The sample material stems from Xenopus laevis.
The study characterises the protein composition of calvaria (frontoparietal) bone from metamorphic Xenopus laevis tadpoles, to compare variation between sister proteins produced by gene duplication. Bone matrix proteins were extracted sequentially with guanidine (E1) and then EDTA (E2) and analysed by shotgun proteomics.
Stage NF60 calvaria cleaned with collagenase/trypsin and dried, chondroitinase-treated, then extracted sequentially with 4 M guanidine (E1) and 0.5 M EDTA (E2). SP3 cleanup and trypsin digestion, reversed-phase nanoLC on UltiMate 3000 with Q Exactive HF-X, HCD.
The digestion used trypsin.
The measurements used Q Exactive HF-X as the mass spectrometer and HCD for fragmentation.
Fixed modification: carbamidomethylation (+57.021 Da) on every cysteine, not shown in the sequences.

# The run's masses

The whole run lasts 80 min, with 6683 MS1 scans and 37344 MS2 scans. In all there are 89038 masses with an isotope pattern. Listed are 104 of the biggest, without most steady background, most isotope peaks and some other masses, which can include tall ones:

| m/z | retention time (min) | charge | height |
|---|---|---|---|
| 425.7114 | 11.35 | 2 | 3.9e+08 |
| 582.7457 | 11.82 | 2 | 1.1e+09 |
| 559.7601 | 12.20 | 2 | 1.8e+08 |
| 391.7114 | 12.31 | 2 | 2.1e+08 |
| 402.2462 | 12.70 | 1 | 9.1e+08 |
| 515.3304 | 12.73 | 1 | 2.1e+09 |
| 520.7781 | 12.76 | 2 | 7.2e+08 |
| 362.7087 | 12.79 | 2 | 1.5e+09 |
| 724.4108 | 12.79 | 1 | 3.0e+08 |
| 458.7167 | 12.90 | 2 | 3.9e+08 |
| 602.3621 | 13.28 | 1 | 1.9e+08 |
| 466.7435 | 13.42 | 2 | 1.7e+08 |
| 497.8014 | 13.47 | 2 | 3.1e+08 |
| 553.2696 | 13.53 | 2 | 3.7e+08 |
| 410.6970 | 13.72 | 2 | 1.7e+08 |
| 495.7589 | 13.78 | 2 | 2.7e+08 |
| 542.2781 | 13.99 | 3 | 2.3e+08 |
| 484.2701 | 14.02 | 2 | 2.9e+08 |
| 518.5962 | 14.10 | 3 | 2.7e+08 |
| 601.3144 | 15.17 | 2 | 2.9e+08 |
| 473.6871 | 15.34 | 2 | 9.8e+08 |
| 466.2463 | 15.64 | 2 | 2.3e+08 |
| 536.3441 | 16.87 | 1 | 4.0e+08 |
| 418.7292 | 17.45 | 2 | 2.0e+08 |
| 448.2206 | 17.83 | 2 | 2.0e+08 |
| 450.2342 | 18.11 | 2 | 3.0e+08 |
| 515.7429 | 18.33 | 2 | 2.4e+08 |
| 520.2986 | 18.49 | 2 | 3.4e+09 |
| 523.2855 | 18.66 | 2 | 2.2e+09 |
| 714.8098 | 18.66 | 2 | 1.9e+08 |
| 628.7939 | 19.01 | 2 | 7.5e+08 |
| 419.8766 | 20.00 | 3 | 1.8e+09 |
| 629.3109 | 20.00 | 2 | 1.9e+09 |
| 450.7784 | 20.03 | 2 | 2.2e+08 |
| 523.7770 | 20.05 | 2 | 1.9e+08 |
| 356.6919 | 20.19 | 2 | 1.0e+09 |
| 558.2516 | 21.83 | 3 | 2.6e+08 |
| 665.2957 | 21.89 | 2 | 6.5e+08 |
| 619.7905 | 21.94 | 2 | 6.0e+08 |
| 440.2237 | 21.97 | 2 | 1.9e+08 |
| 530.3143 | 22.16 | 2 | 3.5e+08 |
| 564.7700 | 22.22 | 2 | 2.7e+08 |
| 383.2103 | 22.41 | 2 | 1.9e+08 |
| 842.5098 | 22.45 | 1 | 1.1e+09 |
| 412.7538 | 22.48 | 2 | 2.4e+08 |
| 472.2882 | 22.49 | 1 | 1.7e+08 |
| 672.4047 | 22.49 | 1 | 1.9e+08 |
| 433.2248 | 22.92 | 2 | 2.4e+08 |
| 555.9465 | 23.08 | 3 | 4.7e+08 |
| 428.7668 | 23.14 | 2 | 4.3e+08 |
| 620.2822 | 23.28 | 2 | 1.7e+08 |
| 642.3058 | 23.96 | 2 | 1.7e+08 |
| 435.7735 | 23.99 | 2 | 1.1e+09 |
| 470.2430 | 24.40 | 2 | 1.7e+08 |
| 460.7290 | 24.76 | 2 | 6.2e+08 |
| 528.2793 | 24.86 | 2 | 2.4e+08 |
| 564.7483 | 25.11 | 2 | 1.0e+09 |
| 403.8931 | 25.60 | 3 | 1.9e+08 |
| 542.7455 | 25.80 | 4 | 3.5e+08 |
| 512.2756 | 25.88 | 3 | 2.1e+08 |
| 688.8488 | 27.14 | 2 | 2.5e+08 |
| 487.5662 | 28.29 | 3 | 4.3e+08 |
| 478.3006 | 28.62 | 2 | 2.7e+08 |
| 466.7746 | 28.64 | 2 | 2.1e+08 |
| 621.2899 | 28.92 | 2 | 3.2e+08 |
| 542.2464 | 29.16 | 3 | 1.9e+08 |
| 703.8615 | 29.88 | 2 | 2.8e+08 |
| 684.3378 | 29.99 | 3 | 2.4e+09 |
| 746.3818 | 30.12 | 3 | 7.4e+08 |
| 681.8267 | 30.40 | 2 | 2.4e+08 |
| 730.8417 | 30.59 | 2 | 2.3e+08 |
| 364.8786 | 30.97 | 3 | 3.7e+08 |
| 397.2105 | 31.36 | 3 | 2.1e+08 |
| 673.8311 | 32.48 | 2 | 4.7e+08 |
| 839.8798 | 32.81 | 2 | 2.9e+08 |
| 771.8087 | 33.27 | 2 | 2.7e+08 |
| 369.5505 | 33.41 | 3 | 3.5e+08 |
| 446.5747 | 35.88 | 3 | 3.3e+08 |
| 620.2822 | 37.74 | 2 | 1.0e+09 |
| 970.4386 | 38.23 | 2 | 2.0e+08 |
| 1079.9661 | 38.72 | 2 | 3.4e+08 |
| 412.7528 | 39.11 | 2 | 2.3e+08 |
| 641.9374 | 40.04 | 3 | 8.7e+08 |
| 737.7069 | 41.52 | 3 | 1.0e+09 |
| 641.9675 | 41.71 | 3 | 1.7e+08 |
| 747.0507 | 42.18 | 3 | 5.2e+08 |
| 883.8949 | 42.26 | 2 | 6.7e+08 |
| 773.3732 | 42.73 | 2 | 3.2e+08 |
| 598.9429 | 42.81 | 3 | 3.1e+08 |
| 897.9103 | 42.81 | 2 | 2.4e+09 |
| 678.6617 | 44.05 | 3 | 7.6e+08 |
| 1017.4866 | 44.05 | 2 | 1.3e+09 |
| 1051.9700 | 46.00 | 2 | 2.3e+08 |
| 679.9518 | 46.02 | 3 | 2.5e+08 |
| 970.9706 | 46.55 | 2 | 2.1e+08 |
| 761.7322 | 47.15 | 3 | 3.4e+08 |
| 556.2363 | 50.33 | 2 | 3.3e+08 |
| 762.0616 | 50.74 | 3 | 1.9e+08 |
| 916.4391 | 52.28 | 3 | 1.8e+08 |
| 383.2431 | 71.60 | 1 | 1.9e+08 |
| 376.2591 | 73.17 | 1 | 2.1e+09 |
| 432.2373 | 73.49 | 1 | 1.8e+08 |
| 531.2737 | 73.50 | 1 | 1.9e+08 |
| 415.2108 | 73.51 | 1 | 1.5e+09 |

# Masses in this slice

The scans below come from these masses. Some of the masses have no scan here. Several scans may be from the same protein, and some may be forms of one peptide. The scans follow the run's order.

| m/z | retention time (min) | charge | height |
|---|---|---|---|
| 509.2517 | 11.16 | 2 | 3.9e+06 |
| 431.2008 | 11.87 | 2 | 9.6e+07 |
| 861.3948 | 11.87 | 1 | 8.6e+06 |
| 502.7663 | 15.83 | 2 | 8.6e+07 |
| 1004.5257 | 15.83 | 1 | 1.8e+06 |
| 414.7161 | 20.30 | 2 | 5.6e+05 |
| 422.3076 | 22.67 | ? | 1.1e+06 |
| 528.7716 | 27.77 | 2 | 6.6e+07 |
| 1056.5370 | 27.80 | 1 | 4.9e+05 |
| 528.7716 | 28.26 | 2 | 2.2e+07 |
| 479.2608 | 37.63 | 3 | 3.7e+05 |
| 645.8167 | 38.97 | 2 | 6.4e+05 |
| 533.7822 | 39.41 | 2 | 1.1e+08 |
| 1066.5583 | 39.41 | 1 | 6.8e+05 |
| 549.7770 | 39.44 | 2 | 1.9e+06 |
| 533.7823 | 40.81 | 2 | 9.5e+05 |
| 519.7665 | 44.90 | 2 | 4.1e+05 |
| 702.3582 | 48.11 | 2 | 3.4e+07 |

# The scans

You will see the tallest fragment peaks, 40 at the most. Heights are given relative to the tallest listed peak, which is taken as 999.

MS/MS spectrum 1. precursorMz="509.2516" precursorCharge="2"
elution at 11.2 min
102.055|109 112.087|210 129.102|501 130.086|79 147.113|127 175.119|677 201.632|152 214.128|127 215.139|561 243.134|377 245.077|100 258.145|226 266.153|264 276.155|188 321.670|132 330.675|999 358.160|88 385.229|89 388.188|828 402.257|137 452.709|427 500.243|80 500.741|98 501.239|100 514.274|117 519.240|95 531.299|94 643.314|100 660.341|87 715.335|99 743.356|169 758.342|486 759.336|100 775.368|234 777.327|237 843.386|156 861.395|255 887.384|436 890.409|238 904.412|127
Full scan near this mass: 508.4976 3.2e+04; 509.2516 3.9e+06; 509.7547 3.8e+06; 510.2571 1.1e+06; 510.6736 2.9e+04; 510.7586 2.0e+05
Candidates: {"IEDEEARR": "almost certain"}
Source protein: Vitamin K-dependent protein C (XELAEV_18029874mg, A0A974HI22)
Ion assignments:
102.06 → immonium E
112.09 → immonium R-NH3
175.12 → y1
215.14 → a2
243.13 → b2
245.08 → ED internal
266.15 → y4(2+)
321.67 → y5-H2O(2+)
330.68 → y5(2+)
358.16 → b3
385.23 → y3-NH3
388.19 → y6(2+)
402.26 → y3
452.71 → y7(2+)
500.24 → precursor-H2O(2+)
500.74 → precursor-NH3(2+)
501.24 → precursor-NH3(2+) isotope
514.27 → y4-NH3
531.30 → y4
643.31 → y5-NH3
660.34 → y5
758.34 → y6-NH3
775.37 → y6
843.39 → b7
887.38 → y7-NH3
904.41 → y7

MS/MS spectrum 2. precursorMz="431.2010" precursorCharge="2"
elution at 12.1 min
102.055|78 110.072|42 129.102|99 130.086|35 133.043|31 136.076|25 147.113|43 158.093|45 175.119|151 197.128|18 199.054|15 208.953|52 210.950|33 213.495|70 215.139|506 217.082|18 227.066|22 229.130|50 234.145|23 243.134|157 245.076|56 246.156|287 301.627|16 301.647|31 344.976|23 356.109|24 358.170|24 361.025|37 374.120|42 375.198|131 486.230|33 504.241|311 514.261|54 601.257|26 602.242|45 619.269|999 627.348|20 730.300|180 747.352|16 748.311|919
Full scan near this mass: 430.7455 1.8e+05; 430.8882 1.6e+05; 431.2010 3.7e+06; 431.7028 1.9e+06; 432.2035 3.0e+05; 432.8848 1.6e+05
Against scan 1, the neutral mass is about 156.10 Da lighter. Shared peaks include scan 1's b2 and y1. Moved by the same mass: scan 1's y3 to 246.16 (y2 here), y4 to 375.20 (y3 here), y5 to 504.24 (y4 here), y6 to 619.27 (y5 here), y7 to 748.31 (y6 here).
Candidates: {"IEDEEAR": "highly likely"}
Source protein: Vitamin K-dependent protein C (XELAEV_18029874mg, A0A974HI22)
Ion assignments:
102.06 → immonium E
158.09 → y1-NH3
175.12 → y1
215.14 → a2
217.08 → ED-CO internal
227.07 → ED-H2O internal
229.13 → y2-NH3
243.13 → b2
245.08 → ED internal
246.16 → y2
301.63 → y5-NH3(2+)
356.11 → EDE-H2O internal
358.17 → y3-NH3
374.12 → EDE internal
375.20 → y3
486.23 → y4-H2O
504.24 → y4
601.26 → y5-H2O
602.24 → y5-NH3
619.27 → y5
730.30 → y6-H2O
748.31 → y6

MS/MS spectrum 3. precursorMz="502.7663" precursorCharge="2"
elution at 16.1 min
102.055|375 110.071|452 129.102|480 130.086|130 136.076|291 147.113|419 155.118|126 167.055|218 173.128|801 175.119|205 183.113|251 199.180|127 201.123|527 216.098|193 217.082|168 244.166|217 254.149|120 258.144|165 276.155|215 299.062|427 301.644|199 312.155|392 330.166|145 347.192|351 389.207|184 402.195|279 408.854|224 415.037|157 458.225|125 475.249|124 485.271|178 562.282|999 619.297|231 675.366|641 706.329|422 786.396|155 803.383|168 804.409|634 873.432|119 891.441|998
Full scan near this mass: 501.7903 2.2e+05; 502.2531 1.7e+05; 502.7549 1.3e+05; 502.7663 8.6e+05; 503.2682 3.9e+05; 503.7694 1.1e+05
Candidates: {"LSEISQAEK": "almost certain"}
Source protein: Vitamin K-dependent protein C (XELAEV_18029874mg, A0A974HI22)
Ion assignments:
102.06 → immonium E
129.10 → y1-H2O
130.09 → y1-NH3
147.11 → y1
173.13 → a2
183.11 → b2-H2O
201.12 → b2
216.10 → SQ internal
217.08 → SE internal
258.14 → y2-H2O
276.16 → y2
312.16 → b3-H2O
330.17 → b3
347.19 → y3
458.23 → y4-NH3
475.25 → y4
562.28 → y5
675.37 → y6
786.40 → y7-H2O
804.41 → y7
873.43 → y8-H2O
891.44 → y8

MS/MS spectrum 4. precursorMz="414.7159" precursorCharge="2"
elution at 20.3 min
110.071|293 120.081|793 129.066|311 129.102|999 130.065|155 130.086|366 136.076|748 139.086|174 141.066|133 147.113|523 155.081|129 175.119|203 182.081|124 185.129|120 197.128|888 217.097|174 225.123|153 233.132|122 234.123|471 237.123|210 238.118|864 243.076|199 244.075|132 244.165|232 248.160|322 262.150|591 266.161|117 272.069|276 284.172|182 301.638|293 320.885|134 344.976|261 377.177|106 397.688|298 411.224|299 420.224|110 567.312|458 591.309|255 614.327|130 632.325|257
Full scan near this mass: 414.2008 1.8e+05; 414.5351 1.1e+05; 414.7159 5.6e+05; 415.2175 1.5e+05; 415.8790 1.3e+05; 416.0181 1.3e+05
Candidates: {"NFGVYTK": "highly likely"}
Source protein: Vitamin K-dependent protein C (XELAEV_18029874mg, A0A974HI22)
Ion assignments:
120.08 → immonium F
129.10 → y1-H2O
130.09 → y1-NH3
136.08 → immonium Y
147.11 → y1
234.12 → a2
248.16 → y2
411.22 → y3
567.31 → y5

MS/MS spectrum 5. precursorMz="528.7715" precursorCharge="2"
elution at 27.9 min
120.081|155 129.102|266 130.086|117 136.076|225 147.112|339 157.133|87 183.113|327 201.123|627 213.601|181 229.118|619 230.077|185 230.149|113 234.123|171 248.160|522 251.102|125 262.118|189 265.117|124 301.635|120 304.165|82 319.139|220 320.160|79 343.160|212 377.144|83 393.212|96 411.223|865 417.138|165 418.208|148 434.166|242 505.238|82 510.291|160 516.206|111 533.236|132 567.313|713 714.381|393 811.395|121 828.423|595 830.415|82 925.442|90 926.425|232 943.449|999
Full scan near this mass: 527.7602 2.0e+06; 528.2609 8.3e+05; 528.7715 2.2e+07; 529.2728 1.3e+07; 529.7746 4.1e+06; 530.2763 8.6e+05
Compared with scan 4, this peptide measures about 228.11 Da heavier. The peaks in common include scan 4's y1, y2, y3 and y5.
Candidates: {"IDNFGVYTK": "almost certain"}
Source protein: Vitamin K-dependent protein C (XELAEV_18029874mg, A0A974HI22)
Ion assignments:
120.08 → immonium F
129.10 → y1-H2O
130.09 → y1-NH3
136.08 → immonium Y
147.11 → y1
201.12 → a2
229.12 → b2
230.08 → DN internal
230.15 → y2-H2O
234.12 → NF-CO internal
248.16 → y2
262.12 → NF internal
265.12 → YT internal
304.17 → FGV internal
319.14 → NFG internal
320.16 → GVY internal
343.16 → b3
377.14 → DNF internal
393.21 → y3-H2O
411.22 → y3
418.21 → NFGV internal
434.17 → DNFG internal
510.29 → y4
567.31 → y5
714.38 → y6
811.40 → y7-NH3
828.42 → y7
925.44 → y8-H2O
926.43 → y8-NH3
943.45 → y8

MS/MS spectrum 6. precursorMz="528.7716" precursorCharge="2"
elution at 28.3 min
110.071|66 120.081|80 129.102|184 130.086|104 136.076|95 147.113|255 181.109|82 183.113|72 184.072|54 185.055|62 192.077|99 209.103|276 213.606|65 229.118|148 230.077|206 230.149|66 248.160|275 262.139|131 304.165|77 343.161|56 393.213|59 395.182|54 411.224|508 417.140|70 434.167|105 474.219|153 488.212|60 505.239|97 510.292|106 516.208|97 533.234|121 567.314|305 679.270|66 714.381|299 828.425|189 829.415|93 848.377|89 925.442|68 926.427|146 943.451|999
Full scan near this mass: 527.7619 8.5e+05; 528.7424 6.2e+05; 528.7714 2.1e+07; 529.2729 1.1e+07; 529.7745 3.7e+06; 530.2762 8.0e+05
The same precursor as scan 5 and at about the same time. Shared peaks include scan 5's y1, y2, y3, y4, y5, y6, y7 and y8.
Candidates: {"IDNFGVYTK": "almost certain"}
Source protein: Vitamin K-dependent protein C (XELAEV_18029874mg, A0A974HI22)
Ion assignments:
120.08 → immonium F
129.10 → y1-H2O
130.09 → y1-NH3
136.08 → immonium Y
147.11 → y1
229.12 → b2
230.08 → DN internal
230.15 → y2-H2O
248.16 → y2
304.17 → FGV internal
343.16 → b3
393.21 → y3-H2O
411.22 → y3
434.17 → DNFG internal
510.29 → y4
567.31 → y5
714.38 → y6
828.43 → y7
925.44 → y8-H2O
926.43 → y8-NH3
943.45 → y8

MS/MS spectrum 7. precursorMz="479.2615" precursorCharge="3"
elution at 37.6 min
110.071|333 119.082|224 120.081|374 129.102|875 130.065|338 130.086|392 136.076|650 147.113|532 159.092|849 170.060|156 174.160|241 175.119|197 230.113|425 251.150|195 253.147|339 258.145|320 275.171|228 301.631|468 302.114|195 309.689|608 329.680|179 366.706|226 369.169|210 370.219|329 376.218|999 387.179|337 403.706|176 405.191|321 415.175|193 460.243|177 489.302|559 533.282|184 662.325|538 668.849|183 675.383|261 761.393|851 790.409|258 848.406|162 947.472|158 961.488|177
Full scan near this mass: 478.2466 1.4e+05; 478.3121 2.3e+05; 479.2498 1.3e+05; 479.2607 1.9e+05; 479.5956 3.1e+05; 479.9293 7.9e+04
Candidates: {"VNRYLDWITQK": "almost certain"}
Source protein: Vitamin K-dependent protein C (XELAEV_18029874mg, A0A974HI22)
Ion assignments:
129.10 → y1-H2O
130.09 → y1-NH3
136.08 → immonium Y
147.11 → y1
159.09 → immonium W
230.11 → TQ internal
258.15 → y2-NH3
275.17 → y2
302.11 → DW internal
329.68 → y5-NH3(2+)
370.22 → b3
376.22 → y3
489.30 → y4
533.28 → b4
668.85 → y10(2+)
675.38 → y5
761.39 → b6
790.41 → y6
947.47 → b7

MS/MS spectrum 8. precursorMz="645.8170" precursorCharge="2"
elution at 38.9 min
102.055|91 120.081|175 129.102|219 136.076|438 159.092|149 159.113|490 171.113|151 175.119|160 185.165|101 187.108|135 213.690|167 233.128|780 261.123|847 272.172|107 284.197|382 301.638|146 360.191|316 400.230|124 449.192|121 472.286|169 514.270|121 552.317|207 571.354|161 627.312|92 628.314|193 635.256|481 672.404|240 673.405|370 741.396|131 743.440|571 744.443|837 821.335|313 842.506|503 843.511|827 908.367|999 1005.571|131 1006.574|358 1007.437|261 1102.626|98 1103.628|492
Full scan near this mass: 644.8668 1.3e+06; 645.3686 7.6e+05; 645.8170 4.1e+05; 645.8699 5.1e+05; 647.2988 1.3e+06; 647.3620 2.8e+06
Candidates: {"LGLVSWGEGCGR": "almost certain"}
Source protein: Vitamin K-dependent protein C (XELAEV_18029874mg, A0A974HI22)
Ion assignments:
102.06 → immonium E
159.09 → immonium W
171.11 → b2
175.12 → y1
284.20 → b3
449.19 → y4
635.26 → y6
821.34 → y7
908.37 → y8
1007.44 → y9

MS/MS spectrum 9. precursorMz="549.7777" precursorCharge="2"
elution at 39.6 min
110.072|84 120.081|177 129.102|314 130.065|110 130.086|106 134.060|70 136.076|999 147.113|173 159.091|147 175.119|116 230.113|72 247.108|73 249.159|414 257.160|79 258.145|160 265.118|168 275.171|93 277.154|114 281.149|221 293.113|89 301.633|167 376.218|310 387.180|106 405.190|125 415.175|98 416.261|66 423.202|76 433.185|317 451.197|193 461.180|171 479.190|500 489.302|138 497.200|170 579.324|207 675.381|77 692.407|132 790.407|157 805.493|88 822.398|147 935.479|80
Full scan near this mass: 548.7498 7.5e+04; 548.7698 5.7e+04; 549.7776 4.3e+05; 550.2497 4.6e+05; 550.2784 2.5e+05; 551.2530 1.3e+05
Candidates: {"YLDW[+31.9898]ITQK": "about even"}
Source protein: Vitamin K-dependent protein C (XELAEV_18029874mg, A0A974HI22), if the peptide is right
Ion assignments:
129.10 → y1-H2O
130.09 → y1-NH3
136.08 → immonium Y
147.11 → y1
159.09 → immonium W
230.11 → TQ internal
249.16 → a2
257.16 → y2-H2O
258.15 → y2-NH3
275.17 → y2
277.15 → b2
376.22 → y3
489.30 → y4
822.40 → y6
935.48 → y7

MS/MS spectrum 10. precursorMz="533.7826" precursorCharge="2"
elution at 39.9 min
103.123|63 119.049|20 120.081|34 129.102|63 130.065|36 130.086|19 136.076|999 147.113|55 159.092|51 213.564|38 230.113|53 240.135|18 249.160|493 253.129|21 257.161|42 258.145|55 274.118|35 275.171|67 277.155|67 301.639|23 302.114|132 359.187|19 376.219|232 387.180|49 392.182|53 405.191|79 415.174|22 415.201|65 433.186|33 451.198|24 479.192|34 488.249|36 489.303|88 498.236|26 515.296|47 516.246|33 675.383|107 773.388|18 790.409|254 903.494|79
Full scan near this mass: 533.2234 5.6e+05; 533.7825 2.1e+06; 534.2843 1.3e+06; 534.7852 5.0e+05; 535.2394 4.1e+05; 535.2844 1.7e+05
Against scan 7, the neutral mass is about 369.21 Da lighter. Shared peaks include that scan's y1, y2, y3, y4, y5 and y6. Moved by the same mass: that scan's b6 to 392.18 (b3 here).
Candidates: {"YLDWITQK": "almost certain"}
Source protein: Vitamin K-dependent protein C (XELAEV_18029874mg, A0A974HI22)
Ion assignments:
129.10 → y1-H2O
130.09 → y1-NH3
136.08 → immonium Y
147.11 → y1
159.09 → immonium W
230.11 → TQ internal
249.16 → a2
257.16 → y2-H2O
258.15 → y2-NH3
274.12 → DW-CO internal
275.17 → y2
277.16 → b2
302.11 → DW internal
376.22 → y3
392.18 → b3
415.20 → LDW internal
489.30 → y4
516.25 → DWIT internal
675.38 → y5
773.39 → y6-NH3
790.41 → y6
903.49 → y7

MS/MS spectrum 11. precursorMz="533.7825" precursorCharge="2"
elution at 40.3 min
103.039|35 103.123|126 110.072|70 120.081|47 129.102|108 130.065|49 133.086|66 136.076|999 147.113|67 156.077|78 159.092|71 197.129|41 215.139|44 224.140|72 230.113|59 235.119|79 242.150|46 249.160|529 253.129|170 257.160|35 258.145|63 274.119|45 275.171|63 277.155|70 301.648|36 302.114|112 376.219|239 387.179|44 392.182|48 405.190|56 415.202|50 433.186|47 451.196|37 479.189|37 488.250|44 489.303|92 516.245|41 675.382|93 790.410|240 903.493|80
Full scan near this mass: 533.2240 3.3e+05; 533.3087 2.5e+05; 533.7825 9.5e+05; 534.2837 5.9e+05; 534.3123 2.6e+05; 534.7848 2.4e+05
The same precursor as scan 10 and at about the same time. The peaks in common include scan 10's b3, y1, y2, y3, y4, y5, y6 and y7.
Candidates: {"YLDWITQK": "almost certain"}
Source protein: Vitamin K-dependent protein C (XELAEV_18029874mg, A0A974HI22)
Ion assignments:
129.10 → y1-H2O
136.08 → immonium Y
147.11 → y1
159.09 → immonium W
197.13 → IT-H2O internal
215.14 → IT internal
230.11 → TQ internal
249.16 → a2
257.16 → y2-H2O
258.15 → y2-NH3
274.12 → DW-CO internal
275.17 → y2
277.16 → b2
302.11 → DW internal
376.22 → y3
392.18 → b3
489.30 → y4
516.25 → DWIT internal
675.38 → y5
790.41 → y6
903.49 → y7

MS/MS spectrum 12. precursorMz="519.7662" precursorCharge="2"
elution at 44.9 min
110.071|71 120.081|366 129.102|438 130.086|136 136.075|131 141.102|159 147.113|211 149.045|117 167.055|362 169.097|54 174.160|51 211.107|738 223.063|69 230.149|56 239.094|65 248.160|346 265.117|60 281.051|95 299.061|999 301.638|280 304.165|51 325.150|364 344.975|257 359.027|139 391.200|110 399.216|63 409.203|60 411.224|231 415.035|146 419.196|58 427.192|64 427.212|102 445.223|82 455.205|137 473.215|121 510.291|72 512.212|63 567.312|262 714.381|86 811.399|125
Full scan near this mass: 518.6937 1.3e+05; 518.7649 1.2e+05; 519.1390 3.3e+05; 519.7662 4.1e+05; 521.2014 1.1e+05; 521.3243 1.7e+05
Compared with scan 5, the neutral mass is about 18.01 Da lighter. Recurring here: that scan's y1, y2, y3, y4, y5 and y6. Moved by the same mass: that scan's b2 to 211.11, b3 to 325.15.
Candidates: {"ID[-18.0106]NFGVYTK": "highly likely"}
Source protein: Vitamin K-dependent protein C (XELAEV_18029874mg, A0A974HI22)
Ion assignments:
120.08 → immonium F
129.10 → y1-H2O
130.09 → y1-NH3
136.08 → immonium Y
147.11 → y1
211.11 → b2
230.15 → y2-H2O
248.16 → y2
265.12 → YT internal
304.17 → FGV internal
325.15 → b3
411.22 → y3
510.29 → y4
512.21 → b5-NH3
567.31 → y5
714.38 → y6
811.40 → y7-NH3

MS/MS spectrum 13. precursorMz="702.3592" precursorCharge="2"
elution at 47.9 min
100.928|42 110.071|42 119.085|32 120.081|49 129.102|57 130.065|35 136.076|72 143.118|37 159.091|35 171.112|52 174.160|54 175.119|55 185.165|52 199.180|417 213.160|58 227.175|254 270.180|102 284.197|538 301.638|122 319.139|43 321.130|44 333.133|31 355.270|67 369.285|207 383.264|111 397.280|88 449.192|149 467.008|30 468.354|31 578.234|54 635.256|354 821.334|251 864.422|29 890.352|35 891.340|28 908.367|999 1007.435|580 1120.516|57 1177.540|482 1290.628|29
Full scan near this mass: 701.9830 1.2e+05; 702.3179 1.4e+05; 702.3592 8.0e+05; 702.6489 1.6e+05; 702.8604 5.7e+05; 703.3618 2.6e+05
Relative to scan 8, the neutral mass is about 113.08 Da heavier. Shared peaks include that scan's y1, y4, y6, y7, y8 and y9. Shifted by that mass: that scan's b2 to 284.20 (b3 here), b3 to 397.28 (b4 here).
Candidates: {"LLGLVSWGEGCGR": "almost certain"}
Source protein: Vitamin K-dependent protein C (XELAEV_18029874mg, A0A974HI22)
Ion assignments:
143.12 → LG-CO internal
159.09 → immonium W
171.11 → LG internal
175.12 → y1
185.17 → LV-CO internal
199.18 → a2
213.16 → LV internal
227.18 → b2
270.18 → GLV internal
284.20 → b3
369.29 → a4
383.26 → LGLV internal
397.28 → b4
449.19 → y4
578.23 → y5
635.26 → y6
821.33 → y7
890.35 → y8-H2O
891.34 → y8-NH3
908.37 → y8
1007.44 → y9
1120.52 → y10
1177.54 → y11
1290.63 → y12

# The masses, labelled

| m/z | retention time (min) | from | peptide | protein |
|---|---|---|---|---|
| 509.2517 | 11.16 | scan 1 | IEDEEARR | Vitamin K-dependent protein C (A0A974HI22) |
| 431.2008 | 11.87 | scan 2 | IEDEEAR | Vitamin K-dependent protein C (A0A974HI22) |
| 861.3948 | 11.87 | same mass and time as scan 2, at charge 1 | IEDEEAR | Vitamin K-dependent protein C (A0A974HI22) |
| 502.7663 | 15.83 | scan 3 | LSEISQAEK | Vitamin K-dependent protein C (A0A974HI22) |
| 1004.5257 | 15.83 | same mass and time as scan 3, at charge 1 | LSEISQAEK | Vitamin K-dependent protein C (A0A974HI22) |
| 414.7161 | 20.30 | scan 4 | NFGVYTK | Vitamin K-dependent protein C (A0A974HI22) |
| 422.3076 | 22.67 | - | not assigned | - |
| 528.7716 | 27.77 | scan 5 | IDNFGVYTK | Vitamin K-dependent protein C (A0A974HI22) |
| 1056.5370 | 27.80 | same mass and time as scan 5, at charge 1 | IDNFGVYTK | Vitamin K-dependent protein C (A0A974HI22) |
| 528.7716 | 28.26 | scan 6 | IDNFGVYTK | Vitamin K-dependent protein C (A0A974HI22) |
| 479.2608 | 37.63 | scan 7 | VNRYLDWITQK | Vitamin K-dependent protein C (A0A974HI22) |
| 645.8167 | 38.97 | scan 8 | LGLVSWGEGCGR | Vitamin K-dependent protein C (A0A974HI22) |
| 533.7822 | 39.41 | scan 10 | YLDWITQK | Vitamin K-dependent protein C (A0A974HI22) |
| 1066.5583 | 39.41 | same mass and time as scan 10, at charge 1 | YLDWITQK | Vitamin K-dependent protein C (A0A974HI22) |
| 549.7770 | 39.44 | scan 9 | YLDW[+31.9898]ITQK (only a guess) | Vitamin K-dependent protein C (A0A974HI22), if the peptide is right |
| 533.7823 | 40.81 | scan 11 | YLDWITQK | Vitamin K-dependent protein C (A0A974HI22) |
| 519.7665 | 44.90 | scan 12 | ID[-18.0106]NFGVYTK | Vitamin K-dependent protein C (A0A974HI22) |
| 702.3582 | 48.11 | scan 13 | LLGLVSWGEGCGR | Vitamin K-dependent protein C (A0A974HI22) |

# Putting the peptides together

- Scans 1, 2, 3, 4, 5, 6, 7, 8, 10, 11, 12 and 13: 9 peptides of Vitamin K-dependent protein C (XELAEV_18029874mg, A0A974HI22). These scans cover residues 395-444 of its 455 residues. Scan 9 may belong here too.